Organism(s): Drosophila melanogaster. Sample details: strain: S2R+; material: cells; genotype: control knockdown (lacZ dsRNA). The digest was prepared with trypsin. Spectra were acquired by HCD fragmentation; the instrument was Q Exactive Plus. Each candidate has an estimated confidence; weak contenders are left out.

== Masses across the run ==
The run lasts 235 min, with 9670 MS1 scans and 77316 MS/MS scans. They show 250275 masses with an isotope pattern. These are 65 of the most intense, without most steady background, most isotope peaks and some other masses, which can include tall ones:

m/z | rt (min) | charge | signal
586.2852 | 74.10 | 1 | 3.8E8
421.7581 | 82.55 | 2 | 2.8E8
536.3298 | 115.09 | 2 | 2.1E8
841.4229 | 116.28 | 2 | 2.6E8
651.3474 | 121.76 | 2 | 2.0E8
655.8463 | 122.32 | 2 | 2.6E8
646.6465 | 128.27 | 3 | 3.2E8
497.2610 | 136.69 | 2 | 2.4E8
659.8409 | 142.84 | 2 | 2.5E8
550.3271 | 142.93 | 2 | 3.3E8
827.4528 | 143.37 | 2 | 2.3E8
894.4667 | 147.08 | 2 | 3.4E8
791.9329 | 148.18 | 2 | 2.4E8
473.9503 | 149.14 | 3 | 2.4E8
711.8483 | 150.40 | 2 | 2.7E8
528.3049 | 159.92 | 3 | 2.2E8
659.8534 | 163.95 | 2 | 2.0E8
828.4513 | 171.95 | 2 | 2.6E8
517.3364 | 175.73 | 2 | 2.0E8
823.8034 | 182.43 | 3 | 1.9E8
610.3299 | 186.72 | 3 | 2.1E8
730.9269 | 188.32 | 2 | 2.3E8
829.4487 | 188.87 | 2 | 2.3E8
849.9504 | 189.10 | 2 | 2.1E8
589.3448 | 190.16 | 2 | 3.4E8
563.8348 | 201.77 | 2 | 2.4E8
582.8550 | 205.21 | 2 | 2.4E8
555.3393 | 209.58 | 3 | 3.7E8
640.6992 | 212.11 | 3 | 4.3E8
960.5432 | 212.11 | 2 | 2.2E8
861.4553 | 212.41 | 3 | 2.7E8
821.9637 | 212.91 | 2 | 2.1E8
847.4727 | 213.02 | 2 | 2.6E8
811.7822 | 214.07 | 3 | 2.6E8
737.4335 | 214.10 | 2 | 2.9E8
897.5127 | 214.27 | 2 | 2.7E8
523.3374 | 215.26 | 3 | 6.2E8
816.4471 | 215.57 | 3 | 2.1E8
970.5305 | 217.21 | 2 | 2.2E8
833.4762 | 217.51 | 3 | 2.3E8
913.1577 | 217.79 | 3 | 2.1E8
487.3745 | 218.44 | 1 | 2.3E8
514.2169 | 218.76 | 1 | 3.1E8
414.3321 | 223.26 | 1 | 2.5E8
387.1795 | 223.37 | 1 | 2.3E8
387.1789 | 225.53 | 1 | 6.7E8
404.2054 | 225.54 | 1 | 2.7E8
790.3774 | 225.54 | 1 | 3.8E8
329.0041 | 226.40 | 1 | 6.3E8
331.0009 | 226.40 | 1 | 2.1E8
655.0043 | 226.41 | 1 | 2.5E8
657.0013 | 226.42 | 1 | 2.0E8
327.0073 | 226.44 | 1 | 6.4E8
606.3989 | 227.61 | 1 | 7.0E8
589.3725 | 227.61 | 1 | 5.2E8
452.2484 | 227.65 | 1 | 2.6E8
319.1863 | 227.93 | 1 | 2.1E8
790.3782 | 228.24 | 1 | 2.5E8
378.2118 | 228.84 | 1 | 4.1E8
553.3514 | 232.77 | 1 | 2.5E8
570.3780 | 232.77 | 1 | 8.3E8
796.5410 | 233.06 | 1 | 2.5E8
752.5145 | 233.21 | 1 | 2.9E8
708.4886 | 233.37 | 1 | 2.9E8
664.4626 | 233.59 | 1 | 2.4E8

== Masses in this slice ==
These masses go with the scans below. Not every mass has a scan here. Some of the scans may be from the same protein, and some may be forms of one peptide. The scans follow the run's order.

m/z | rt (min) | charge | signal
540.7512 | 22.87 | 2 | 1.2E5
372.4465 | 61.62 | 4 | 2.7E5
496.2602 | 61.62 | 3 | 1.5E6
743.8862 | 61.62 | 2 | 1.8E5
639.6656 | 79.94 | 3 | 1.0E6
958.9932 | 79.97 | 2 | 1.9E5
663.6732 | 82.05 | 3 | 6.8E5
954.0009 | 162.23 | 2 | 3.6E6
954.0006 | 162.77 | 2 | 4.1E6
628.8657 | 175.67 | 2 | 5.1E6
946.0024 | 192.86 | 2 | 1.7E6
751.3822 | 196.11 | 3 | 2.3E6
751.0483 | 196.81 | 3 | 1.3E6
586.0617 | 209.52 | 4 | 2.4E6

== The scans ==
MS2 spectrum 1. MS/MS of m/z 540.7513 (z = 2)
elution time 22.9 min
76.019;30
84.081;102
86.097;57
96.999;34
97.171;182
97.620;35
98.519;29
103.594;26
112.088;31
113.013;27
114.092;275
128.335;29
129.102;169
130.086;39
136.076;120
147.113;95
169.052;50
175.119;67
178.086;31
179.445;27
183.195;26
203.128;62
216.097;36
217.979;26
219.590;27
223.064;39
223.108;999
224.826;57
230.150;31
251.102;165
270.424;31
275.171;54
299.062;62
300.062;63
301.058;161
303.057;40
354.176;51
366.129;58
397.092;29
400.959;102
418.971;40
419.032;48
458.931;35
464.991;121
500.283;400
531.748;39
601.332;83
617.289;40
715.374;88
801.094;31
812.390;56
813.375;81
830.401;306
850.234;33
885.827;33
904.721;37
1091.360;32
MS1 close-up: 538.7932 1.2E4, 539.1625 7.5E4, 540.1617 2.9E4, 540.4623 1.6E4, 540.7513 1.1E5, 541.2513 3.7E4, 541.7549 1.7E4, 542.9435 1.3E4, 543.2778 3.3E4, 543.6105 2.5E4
Possible peptides:
  SYDNTPGAQK, 99%
Protein: Phosphatidylinositol 4-kinase alpha (Pi4KIIIalpha, M9PDM4)
Assigned peaks: K-NH3 immonium (84.081); y1-H2O (129.102); y1-NH3 (130.086); Y immonium (136.076); y1 (147.113); NT internal (216.097); a2 (223.108); b2 (251.102); y2 (275.171); PGAQ internal (354.176); b3 (366.129); y5 (500.283); prec-H2O++ (531.748); y6 (601.332); y7 (715.374); y8-H2O (812.390); y8-NH3 (813.375); y8 (830.401)

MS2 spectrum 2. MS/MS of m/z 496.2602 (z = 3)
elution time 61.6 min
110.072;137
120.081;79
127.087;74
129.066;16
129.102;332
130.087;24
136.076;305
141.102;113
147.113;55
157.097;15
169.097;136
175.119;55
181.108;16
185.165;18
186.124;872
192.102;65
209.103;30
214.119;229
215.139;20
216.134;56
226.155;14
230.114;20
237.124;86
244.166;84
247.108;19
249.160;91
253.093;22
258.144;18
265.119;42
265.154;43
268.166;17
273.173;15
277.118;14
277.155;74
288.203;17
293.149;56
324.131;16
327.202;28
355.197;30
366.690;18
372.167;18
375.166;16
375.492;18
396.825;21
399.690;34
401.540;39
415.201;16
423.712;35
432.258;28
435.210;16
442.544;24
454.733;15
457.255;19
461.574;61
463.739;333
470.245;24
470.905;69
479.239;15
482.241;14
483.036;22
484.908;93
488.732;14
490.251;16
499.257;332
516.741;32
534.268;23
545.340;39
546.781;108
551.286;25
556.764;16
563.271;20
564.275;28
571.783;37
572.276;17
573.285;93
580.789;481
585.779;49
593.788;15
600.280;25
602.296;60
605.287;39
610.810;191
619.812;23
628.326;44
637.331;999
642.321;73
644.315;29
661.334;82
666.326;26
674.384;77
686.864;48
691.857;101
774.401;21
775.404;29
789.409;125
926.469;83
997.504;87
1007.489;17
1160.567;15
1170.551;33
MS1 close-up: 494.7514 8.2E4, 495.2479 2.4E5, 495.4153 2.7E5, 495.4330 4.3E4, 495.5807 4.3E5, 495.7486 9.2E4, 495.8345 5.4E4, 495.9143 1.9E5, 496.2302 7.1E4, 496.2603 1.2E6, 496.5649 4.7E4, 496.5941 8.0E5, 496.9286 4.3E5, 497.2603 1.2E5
Possible peptides:
  NVLYAHDEIREK, 99%
Protein: Phosphatidylinositol 4-kinase alpha (Pi4KIIIalpha, M9PDM4)
Assigned peaks: H immonium (110.072); y1-H2O (129.102); y1-NH3 (130.087); Y immonium (136.076); y1 (147.113); AH-CO internal (181.108); a2 (186.124); AH internal (209.103); b2 (214.119); LY-CO internal (249.160); HD internal (253.093); y2-H2O (258.144); y4++ (273.173); LY internal (277.155); AHD internal (324.131); b3 (327.202); YAH internal (372.167); y3 (432.258); y7-H2O++ (454.733); y7++ (463.739); prec-H2O+++ (490.251); y8++ (499.257); y4 (545.340); y9-H2O++ (571.783); y9-NH3++ (572.276); y9++ (580.789); y10-H2O++ (628.326); y10++ (637.331); y5 (674.384); y11++ (686.864); y6 (789.409); y7 (926.469); y8 (997.504); y9 (1160.567)

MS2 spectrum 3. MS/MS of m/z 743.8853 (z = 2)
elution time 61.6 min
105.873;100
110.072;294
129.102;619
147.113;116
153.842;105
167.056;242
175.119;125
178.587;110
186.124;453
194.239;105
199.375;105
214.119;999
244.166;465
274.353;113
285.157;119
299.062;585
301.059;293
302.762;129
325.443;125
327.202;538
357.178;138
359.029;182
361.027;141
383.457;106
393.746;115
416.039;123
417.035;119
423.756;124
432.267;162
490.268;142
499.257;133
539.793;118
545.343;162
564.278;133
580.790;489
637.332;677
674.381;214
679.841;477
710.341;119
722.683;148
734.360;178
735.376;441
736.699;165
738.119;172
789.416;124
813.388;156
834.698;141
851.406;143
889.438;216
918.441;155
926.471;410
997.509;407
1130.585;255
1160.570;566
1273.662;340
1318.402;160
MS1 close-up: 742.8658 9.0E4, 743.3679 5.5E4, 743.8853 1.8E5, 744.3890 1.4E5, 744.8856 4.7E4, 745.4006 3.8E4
The same neutral mass as scan 2, at another charge and at about the same time. The peaks in common include that scan's y5, y6, y7, y8, y8++, y9, y9++ and y10++.
Possible peptides:
  NVLYAHDEIREK, 99%
Protein: Phosphatidylinositol 4-kinase alpha (Pi4KIIIalpha, M9PDM4)
Assigned peaks: H immonium (110.072); y1-H2O (129.102); y1 (147.113); a2 (186.124); b2 (214.119); b3 (327.202); b4 (490.268); y8++ (499.257); y4 (545.343); y9++ (580.790); y10++ (637.332); y5 (674.381); prec-NH3++ (735.376); y6 (789.416); b7 (813.388); y7 (926.471); y8 (997.509); y9 (1160.570); y10 (1273.662)

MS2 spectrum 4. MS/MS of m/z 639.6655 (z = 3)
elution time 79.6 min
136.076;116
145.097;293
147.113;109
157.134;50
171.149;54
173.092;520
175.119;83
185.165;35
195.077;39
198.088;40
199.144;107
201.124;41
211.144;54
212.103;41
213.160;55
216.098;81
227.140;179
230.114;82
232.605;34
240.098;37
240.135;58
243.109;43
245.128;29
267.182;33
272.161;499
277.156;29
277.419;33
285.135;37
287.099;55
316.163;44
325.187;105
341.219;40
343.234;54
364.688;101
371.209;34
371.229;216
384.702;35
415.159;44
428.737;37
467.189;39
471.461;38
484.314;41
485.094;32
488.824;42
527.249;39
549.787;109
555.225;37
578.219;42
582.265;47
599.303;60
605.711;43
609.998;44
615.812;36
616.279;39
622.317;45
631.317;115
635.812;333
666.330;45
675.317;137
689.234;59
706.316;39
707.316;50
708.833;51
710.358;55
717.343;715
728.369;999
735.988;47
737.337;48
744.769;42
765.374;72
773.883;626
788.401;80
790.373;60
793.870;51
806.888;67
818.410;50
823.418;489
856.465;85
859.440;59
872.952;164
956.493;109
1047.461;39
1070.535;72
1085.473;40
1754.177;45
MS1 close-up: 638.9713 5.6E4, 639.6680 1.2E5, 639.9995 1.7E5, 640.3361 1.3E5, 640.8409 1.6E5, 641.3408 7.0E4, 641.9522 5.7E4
Possible peptides:
  TAVVIYGDNQKPPGSGTGR, 99%
Protein: Phosphatidylinositol 4-kinase alpha (Pi4KIIIalpha, M9PDM4)
Assigned peaks: Y immonium (136.076); a2 (145.097); VV-CO internal (171.149); b2 (173.092); y1 (175.119); VI-CO internal (185.165); GTG-H2O internal (198.088); VV internal (199.144); VI internal (213.160); GTG internal (216.098); NQ internal (243.109); b3 (272.161); IY internal (277.156); GDN internal (287.099); y7++ (316.163); a4 (343.234); y8++ (364.688); b4 (371.229); GDNQ internal (415.159); y9++ (428.737); b5 (484.314); y11++ (549.787); y7 (631.317); y13++ (635.812); y14-NH3++ (708.833); y8-H2O (710.358); y14++ (717.343); y8 (728.369); y15-NH3++ (765.374); y15++ (773.883); y16++ (823.418); y9 (856.465); y17++ (872.952)

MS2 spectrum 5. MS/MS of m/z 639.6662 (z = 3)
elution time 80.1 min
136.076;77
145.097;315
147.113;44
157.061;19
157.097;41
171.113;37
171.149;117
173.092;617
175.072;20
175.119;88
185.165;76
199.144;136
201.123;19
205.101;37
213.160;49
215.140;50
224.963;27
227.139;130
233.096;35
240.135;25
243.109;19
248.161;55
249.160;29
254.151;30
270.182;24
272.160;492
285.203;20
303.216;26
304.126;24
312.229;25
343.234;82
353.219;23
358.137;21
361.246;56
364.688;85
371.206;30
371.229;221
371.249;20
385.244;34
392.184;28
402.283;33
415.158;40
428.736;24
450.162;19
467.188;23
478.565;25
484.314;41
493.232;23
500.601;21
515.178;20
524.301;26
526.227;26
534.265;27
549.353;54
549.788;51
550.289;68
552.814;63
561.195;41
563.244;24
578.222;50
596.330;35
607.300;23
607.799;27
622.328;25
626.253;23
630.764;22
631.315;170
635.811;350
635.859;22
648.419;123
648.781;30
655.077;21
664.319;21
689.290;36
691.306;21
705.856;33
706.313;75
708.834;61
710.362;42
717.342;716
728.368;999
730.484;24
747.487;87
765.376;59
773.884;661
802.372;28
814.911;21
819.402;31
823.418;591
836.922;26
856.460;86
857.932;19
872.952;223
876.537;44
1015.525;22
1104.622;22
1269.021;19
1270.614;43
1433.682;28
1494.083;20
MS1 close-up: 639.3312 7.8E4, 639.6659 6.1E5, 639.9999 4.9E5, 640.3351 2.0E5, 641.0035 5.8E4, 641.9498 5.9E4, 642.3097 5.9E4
Same precursor as scan 4 and at about the same time. Shared peaks include scan 4's y9, y9++, y11++, y13++, y14++, y15++, y16++ and y17++.
Possible peptides:
  TAVVIYGDNQKPPGSGTGR, 99%
Protein: Phosphatidylinositol 4-kinase alpha (Pi4KIIIalpha, M9PDM4)
Assigned peaks: Y immonium (136.076); a2 (145.097); AV internal (171.113); VV-CO internal (171.149); b2 (173.092); y1 (175.119); VI-CO internal (185.165); VV internal (199.144); VI internal (213.160); NQ internal (243.109); b3-H2O (254.151); AVV internal (270.182); b3 (272.160); VVI internal (312.229); a4 (343.234); b4-H2O (353.219); DNQ internal (358.137); y8++ (364.688); NQK internal (371.206); b4 (371.229); GDNQ internal (415.158); y9++ (428.736); YGDN internal (450.162); b5 (484.314); y6 (534.265); y11++ (549.788); y11++ iso1 (550.289); y12++ (607.300); y12++ iso1 (607.799); y7 (631.315); y13++ (635.811); y14-NH3++ (708.834); y8-H2O (710.362); y14++ (717.342); y8 (728.368); y15-NH3++ (765.376); y15++ (773.884); y16-NH3++ (814.911); y16++ (823.418); y9 (856.460); y17++ (872.952); y13 (1270.614); y14 (1433.682)

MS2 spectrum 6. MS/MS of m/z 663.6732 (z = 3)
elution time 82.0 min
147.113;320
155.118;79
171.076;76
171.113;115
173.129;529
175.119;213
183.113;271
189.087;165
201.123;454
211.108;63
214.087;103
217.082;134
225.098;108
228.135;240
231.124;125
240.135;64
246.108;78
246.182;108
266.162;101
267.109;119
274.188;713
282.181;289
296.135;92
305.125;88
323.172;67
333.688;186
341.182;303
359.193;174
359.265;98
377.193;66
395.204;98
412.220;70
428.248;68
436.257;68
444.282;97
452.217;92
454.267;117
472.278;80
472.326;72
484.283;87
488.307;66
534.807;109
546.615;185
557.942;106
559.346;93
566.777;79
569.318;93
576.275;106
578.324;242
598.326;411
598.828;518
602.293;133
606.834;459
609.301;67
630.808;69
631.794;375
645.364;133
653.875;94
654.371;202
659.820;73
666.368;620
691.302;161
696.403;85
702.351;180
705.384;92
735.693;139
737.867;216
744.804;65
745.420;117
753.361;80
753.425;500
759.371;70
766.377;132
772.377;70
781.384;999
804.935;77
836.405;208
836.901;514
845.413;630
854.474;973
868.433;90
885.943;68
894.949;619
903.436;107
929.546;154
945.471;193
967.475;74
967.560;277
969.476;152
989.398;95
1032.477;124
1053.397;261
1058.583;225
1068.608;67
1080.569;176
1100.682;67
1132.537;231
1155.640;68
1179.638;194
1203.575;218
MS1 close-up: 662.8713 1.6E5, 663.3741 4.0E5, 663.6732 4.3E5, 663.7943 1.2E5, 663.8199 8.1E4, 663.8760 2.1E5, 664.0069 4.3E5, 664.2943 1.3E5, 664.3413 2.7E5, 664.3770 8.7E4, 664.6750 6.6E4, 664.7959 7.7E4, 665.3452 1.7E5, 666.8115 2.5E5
Possible peptides:
  VTVQSASLAYTSDPEHRK, 99%
Protein: Phosphatidylinositol 4-kinase alpha (Pi4KIIIalpha, M9PDM4)
Assigned peaks: y1 (147.113); a2 (173.129); b2-H2O (183.113); b2 (201.123); SAS internal (246.108); b3-H2O (282.181); y5++ (333.688); SASL internal (359.193); b4 (428.248); y9++ (566.777); y4 (569.318); y10++ (602.293); y5 (666.368); y12++ (702.351); y13++ (737.867); y14-H2O++ (772.377); y15-H2O++ (836.405); y15-NH3++ (836.901); y15++ (845.413); y7 (868.433); y16-H2O++ (885.943); y16++ (894.949); y17++ (945.471); y8 (969.476); y9 (1132.537); y10 (1203.575)

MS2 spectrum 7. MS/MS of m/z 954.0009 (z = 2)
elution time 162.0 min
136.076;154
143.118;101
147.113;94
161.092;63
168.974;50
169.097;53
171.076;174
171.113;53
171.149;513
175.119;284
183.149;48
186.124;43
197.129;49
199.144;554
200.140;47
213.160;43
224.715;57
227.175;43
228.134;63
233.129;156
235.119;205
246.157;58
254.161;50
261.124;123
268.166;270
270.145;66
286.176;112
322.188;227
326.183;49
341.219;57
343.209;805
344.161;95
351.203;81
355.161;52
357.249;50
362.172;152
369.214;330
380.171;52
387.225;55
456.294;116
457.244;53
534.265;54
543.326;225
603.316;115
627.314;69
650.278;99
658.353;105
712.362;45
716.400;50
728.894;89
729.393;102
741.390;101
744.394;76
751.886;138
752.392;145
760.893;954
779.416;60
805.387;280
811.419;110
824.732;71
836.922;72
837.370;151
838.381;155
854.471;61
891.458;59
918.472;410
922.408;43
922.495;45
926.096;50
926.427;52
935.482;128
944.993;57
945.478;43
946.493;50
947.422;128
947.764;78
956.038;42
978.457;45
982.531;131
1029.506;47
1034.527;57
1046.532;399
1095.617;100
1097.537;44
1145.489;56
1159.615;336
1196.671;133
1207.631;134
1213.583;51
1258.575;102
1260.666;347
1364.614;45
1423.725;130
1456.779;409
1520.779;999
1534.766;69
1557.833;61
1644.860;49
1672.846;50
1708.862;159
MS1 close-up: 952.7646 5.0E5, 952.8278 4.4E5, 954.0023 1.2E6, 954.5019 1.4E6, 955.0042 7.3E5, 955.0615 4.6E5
Possible peptides:
  VVSTPYTLQLM[Oxidation]DSLPAR, 99%
Protein: Phosphatidylinositol 4-kinase alpha (Pi4KIIIalpha, M9PDM4)
Assigned peaks: Y immonium (136.076); PA internal (169.097); a2 (171.149); y1 (175.119); b2 (199.144); PY-CO internal (233.129); y2 (246.157); PY internal (261.124); b3-H2O (268.166); b3 (286.176); y3-NH3 (326.183); y3 (343.209); TPY-H2O internal (344.161); TPY internal (362.172); b4-H2O (369.214); b4 (387.225); y4 (456.294); y5 (543.326); PYTLQ internal (603.316); y6 (658.353); y12++ (712.362); PYTLQL internal (716.400); y13-CH4SO++ (728.894); y13-CH4SO++ iso1 (729.393); y7-CH4SO (741.390); y13-H2O++ (751.886); y13-H2O++ iso1 (752.392); y13++ (760.893); y14-CH4SO++ (779.416); y7 (805.387); y14++ (811.419); y8-CH4SO (854.471); y8 (918.472); prec-H2O++ (944.993); y9-CH4SO (982.531); y9-NH3 (1029.506); y9 (1046.532); y10-CH4SO (1095.617); y10 (1159.615); y11-CH4SO (1196.671); y11 (1260.666); y12 (1423.725); y13-CH4SO (1456.779); y13 (1520.779); y14-CH4SO (1557.833); y15-CH4SO (1644.860); y15 (1708.862)

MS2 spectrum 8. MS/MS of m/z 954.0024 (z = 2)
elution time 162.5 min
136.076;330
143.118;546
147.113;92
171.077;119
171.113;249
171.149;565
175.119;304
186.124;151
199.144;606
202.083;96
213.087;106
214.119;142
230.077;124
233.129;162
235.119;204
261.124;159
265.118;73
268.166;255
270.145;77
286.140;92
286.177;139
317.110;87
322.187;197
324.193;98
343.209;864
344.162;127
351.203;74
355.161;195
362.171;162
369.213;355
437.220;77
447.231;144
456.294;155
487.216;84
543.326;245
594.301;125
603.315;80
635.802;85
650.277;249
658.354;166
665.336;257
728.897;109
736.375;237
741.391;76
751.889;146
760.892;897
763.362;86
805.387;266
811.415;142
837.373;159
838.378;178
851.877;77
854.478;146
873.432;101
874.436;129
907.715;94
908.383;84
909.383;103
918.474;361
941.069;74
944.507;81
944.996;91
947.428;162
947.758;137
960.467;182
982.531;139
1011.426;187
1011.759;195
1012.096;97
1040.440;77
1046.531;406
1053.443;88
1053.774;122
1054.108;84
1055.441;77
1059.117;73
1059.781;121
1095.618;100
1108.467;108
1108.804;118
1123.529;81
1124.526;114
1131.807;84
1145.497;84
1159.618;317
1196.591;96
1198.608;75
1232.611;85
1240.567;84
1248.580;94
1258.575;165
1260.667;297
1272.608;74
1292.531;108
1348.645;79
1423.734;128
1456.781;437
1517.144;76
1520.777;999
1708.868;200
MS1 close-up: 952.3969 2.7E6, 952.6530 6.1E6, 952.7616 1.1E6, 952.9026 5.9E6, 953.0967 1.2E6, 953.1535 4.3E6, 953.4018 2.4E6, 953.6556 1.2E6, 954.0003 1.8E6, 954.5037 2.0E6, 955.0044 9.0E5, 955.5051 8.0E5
The same precursor as scan 7 and at about the same time. Shared peaks include scan 7's y9, y10, y11, y12, y13, y13++, y14++ and y15.
Possible peptides:
  VVSTPYTLQLM[Oxidation]DSLPAR, 99%
Protein: Phosphatidylinositol 4-kinase alpha (Pi4KIIIalpha, M9PDM4)
Assigned peaks: Y immonium (136.076); a2 (171.149); y1 (175.119); b2 (199.144); PY-CO internal (233.129); PY internal (261.124); YT internal (265.118); b3-H2O (268.166); STP internal (286.140); b3 (286.177); y3 (343.209); TPY-H2O internal (344.162); TPY internal (362.171); b4-H2O (369.213); y4 (456.294); y5 (543.326); PYTLQ internal (603.315); y6 (658.354); y13-CH4SO++ (728.897); y7-CH4SO (741.391); y13-H2O++ (751.889); y13++ (760.892); y7 (805.387); y14++ (811.415); y8-CH4SO (854.478); y8 (918.474); prec-H2O++ (944.996); y9-CH4SO (982.531); y9 (1046.531); y10-CH4SO (1095.618); y10 (1159.618); b11-NH3 (1232.611); y11 (1260.667); y12 (1423.734); y13-CH4SO (1456.781); y13 (1520.777); y15 (1708.868)

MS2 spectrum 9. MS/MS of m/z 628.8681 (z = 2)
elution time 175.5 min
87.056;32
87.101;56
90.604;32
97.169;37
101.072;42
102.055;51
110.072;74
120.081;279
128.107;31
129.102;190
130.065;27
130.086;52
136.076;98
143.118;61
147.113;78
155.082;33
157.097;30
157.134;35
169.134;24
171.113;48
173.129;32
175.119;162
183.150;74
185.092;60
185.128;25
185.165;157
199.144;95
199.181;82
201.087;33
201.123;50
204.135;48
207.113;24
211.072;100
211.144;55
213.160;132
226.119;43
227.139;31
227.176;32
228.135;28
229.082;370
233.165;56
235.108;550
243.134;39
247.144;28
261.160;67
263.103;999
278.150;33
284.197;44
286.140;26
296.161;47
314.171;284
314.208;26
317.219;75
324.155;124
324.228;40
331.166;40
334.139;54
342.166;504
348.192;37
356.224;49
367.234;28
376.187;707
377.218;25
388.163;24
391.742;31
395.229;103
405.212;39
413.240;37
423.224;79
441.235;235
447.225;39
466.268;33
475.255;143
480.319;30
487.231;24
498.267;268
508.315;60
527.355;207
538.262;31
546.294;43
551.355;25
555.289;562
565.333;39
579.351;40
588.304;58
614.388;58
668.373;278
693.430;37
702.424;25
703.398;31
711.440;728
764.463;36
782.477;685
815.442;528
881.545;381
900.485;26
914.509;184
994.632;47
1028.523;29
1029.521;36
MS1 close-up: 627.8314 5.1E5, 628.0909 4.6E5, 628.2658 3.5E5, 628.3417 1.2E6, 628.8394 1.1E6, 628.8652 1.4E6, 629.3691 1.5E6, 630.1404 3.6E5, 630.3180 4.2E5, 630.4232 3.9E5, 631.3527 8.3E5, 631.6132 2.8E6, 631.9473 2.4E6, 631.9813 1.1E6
Possible peptides:
  DFLVAPSPILGK, 99%
Protein: Phosphatidylinositol 4-kinase alpha (Pi4KIIIalpha, M9PDM4)
Assigned peaks: F immonium (120.081); y1-H2O (129.102); y1-NH3 (130.086); VA-CO internal (143.118); y1 (147.113); PS-CO internal (157.097); VA internal (171.113); PI-CO internal (183.150); PS internal (185.092); LV-CO internal (185.165); IL-CO internal (199.181); y2 (204.135); PI internal (211.144); LV internal (213.160); IL internal (227.176); FL-CO internal (233.165); a2 (235.108); FL internal (261.160); b2 (263.103); LVA internal (284.197); y3 (317.219); PIL internal (324.228); a3 (348.192); y7++ (356.224); b3 (376.187); y8++ (391.742); PSPI internal (395.229); b4 (475.255); PSPIL internal (508.315); y5 (527.355); b5 (546.294); PSPILG internal (565.333); y6 (614.388); y7-H2O (693.430); y7 (711.440); y8-H2O (764.463); y8 (782.477); y9 (881.545); y10 (994.632)

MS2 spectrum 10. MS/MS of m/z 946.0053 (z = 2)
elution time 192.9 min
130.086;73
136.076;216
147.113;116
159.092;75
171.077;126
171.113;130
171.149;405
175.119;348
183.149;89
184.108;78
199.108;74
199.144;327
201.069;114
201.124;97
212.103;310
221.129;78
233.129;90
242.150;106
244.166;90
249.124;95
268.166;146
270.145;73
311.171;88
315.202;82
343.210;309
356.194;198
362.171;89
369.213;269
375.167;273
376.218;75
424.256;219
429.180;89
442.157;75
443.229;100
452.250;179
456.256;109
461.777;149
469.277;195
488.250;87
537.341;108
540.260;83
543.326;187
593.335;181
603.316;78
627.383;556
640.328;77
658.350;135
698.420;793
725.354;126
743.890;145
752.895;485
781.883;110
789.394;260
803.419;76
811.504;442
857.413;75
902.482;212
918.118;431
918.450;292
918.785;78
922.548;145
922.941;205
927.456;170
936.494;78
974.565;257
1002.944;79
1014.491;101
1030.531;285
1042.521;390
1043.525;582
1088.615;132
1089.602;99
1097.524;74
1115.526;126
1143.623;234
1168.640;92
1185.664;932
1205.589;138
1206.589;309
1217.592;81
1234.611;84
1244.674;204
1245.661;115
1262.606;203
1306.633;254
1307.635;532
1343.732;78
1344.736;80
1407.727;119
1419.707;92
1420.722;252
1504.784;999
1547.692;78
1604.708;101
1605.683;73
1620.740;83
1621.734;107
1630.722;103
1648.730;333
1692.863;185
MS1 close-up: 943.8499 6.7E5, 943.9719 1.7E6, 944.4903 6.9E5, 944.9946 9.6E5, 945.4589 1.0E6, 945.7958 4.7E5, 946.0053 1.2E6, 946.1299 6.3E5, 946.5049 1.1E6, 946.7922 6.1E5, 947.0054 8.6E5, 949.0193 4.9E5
Compared with scan 7, the neutral mass is about 15.99 Da lighter. Recurring here: scan 7's b2, y1, y3, y5 and y6. Moved by the same mass: that scan's y7 to 789.394, y8 to 902.482, y9 to 1030.531, y10 to 1143.623, y11 to 1244.674.
Possible peptides:
  VVSTPYTLQLMDSLPAR, 99%
Protein: Phosphatidylinositol 4-kinase alpha (Pi4KIIIalpha, M9PDM4)
Assigned peaks: Y immonium (136.076); a2 (171.149); y1 (175.119); b2 (199.144); b3-H2O (268.166); y3 (343.210); TPY internal (362.171); b4-H2O (369.213); y8-NH3++ (443.229); y5 (543.326); PYTLQ internal (603.316); y6 (658.350); y13-H2O++ (743.890); y13++ (752.895); y7 (789.394); y14++ (803.419); y8 (902.482); y9 (1030.531); y10 (1143.623); y11 (1244.674); y12 (1407.727); y13 (1504.784); y15 (1692.863)

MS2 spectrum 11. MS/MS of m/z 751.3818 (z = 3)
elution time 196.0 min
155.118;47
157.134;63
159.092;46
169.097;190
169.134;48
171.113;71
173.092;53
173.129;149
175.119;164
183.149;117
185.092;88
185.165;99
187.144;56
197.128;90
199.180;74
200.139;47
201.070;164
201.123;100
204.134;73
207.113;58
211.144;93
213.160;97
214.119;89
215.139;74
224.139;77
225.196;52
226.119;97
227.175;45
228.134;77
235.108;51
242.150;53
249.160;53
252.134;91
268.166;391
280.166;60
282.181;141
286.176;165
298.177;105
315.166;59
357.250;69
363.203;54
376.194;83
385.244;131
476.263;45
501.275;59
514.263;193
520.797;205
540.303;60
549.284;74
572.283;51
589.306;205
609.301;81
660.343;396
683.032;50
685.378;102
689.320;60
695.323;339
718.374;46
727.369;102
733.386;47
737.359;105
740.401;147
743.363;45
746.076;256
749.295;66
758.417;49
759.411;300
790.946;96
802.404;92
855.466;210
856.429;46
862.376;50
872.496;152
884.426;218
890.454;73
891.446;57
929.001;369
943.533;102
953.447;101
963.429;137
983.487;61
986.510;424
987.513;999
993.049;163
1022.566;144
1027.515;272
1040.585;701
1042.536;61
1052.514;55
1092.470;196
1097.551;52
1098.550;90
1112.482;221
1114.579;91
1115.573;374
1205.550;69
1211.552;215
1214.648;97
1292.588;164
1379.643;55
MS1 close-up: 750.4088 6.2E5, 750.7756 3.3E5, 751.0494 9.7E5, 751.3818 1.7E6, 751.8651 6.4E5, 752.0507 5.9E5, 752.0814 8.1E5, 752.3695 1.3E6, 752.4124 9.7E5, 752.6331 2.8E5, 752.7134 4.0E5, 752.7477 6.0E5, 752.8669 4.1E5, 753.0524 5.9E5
Possible peptides:
  AAHTLDQFC[Nethylmaleimide]VPALVANVSNR at M+1, 99%
Protein: Phosphatidylinositol 4-kinase alpha (Pi4KIIIalpha, M9PDM4)
Assigned peaks: y1 (175.119); VPA internal (268.166); PAL internal (282.181); y3 (376.194); b5-H2O (476.263); y10++ (520.797); y5-NH3 (572.283); y5 (589.306); b6 (609.301); y6 (660.343); y19+++ (727.369); b7 (737.359); y7 (759.411); y8-NH3 (855.466); a8 (856.429); y8 (872.496); b8 (884.426); y9 (943.533); y17++ (986.510); y10-H2O (1022.566); y10 (1040.585); b9 (1112.482); b10 (1211.552); b12 (1379.643)

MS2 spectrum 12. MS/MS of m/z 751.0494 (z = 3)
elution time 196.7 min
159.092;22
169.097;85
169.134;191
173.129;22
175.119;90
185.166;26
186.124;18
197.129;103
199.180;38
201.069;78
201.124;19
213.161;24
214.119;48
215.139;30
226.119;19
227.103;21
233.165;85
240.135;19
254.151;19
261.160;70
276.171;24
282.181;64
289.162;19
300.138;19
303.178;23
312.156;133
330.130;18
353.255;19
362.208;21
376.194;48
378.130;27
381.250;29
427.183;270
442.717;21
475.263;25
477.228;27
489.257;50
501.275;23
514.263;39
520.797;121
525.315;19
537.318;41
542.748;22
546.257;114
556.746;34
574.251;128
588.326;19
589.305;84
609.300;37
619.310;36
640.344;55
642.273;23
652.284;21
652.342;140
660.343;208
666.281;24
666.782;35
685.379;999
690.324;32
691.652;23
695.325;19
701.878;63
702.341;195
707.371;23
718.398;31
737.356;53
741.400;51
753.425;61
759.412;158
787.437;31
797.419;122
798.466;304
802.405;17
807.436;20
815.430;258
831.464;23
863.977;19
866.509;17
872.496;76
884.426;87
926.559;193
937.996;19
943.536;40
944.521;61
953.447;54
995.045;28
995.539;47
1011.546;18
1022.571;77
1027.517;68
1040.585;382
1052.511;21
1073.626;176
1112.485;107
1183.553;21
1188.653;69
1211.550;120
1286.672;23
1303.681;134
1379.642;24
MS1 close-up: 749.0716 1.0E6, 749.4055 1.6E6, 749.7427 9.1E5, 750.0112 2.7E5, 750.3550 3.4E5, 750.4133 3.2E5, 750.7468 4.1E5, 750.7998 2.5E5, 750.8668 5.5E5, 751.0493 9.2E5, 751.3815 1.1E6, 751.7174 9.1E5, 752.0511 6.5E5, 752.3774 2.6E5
Possible peptides:
  AAHTLDQFC[Nethylmaleimide]VPALVANVSNR, 99%
Protein: Phosphatidylinositol 4-kinase alpha (Pi4KIIIalpha, M9PDM4)
Assigned peaks: y1 (175.119); PAL internal (282.181); y2 (289.162); y3 (376.194); VPAL internal (381.250); b8++ (442.717); y4 (475.263); y10++ (520.797); b9++ (556.746); y5 (589.305); b6 (609.300); y6 (660.343); b12++ (690.324); b7 (737.356); y7-H2O (741.400); y7 (759.412); y8 (872.496); b8 (884.426); y9 (943.536); y10-H2O (1022.571); y10 (1040.585); b9 (1112.485); a10 (1183.553); b10 (1211.550); b12 (1379.642)

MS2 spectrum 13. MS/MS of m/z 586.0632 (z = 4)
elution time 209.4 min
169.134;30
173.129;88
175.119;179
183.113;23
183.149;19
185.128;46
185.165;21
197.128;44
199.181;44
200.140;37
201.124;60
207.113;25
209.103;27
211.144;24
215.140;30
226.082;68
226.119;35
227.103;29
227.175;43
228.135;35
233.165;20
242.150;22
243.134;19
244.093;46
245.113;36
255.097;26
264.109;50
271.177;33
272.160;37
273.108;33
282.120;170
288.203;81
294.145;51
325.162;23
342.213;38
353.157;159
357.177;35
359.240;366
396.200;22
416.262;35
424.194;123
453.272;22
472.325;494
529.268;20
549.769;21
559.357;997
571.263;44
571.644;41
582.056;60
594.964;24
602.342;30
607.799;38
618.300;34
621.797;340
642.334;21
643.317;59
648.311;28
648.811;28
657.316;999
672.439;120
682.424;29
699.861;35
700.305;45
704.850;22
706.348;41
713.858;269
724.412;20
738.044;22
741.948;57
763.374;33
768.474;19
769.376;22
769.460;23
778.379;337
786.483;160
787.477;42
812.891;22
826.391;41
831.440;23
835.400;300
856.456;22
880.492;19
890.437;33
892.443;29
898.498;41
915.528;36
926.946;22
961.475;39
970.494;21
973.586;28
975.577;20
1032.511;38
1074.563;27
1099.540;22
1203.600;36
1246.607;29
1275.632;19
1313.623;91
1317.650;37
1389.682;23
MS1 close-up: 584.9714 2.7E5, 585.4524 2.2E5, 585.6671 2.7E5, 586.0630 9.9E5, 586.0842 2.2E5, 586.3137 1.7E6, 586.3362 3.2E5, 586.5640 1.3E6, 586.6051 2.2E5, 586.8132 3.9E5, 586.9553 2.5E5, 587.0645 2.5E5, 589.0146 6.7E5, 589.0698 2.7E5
Possible peptides:
  SGHAAFESLRDAAIENLSIALR, 99%
Protein: Phosphatidylinositol 4-kinase alpha (Pi4KIIIalpha, M9PDM4)
Assigned peaks: SL-CO internal (173.129); y1 (175.119); SL-H2O internal (183.113); AI internal (185.128); NL-CO internal (200.140); SL internal (201.124); HA internal (209.103); IE-CO internal (215.140); EN-H2O internal (226.082); NL internal (228.135); IE internal (243.134); EN internal (244.093); b3-H2O (264.109); y2-NH3 (271.177); SIA internal (272.160); b3 (282.120); y2 (288.203); a4 (325.162); y3-NH3 (342.213); b4 (353.157); IEN internal (357.177); y3 (359.240); a5 (396.200); b5 (424.194); y4 (472.325); y5 (559.357); b6 (571.263); b17+++ (594.964); b12++ (621.797); b13-H2O++ (648.311); b13-H2O++ iso1 (648.811); b13++ (657.316); y6 (672.439); b7 (700.305); b14-H2O++ (704.850); b14++ (713.858); y7-H2O (768.474); b15-H2O++ (769.376); y7-NH3 (769.460); b15++ (778.379); y7 (786.483); b16-H2O++ (826.391); b16++ (835.400); y8-NH3 (898.498); y8 (915.528); b18-NH3++ (926.946); b13 (1313.623)

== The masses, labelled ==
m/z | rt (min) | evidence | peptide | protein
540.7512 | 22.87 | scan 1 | SYDNTPGAQK | Pi4KIIIalpha
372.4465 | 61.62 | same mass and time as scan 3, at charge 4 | NVLYAHDEIREK | Pi4KIIIalpha
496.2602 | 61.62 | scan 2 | NVLYAHDEIREK | Pi4KIIIalpha
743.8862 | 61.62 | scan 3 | NVLYAHDEIREK | Pi4KIIIalpha
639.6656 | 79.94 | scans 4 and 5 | TAVVIYGDNQKPPGSGTGR | Pi4KIIIalpha
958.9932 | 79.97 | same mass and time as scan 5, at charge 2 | TAVVIYGDNQKPPGSGTGR | Pi4KIIIalpha
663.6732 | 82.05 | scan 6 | VTVQSASLAYTSDPEHRK | Pi4KIIIalpha
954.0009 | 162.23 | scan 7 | VVSTPYTLQLM[Oxidation]DSLPAR | Pi4KIIIalpha
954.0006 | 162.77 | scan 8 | VVSTPYTLQLM[Oxidation]DSLPAR | Pi4KIIIalpha
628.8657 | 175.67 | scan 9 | DFLVAPSPILGK | Pi4KIIIalpha
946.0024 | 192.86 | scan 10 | VVSTPYTLQLMDSLPAR | Pi4KIIIalpha
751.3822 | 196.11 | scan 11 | AAHTLDQFC[Nethylmaleimide]VPALVANVSNR at M+1 | Pi4KIIIalpha
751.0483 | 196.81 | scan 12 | AAHTLDQFC[Nethylmaleimide]VPALVANVSNR | Pi4KIIIalpha
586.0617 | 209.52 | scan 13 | SGHAAFESLRDAAIENLSIALR | Pi4KIIIalpha

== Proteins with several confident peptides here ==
- Scans 1, 2, 3, 4, 5, 6, 7, 8, 9, 10, 11, 12 and 13: 8 peptides of Phosphatidylinositol 4-kinase alpha (Pi4KIIIalpha, M9PDM4). These scans cover residues 533-544, 576-636, 728-745, 792-801, 985-996 and 1068-1084 of its 2154 residues.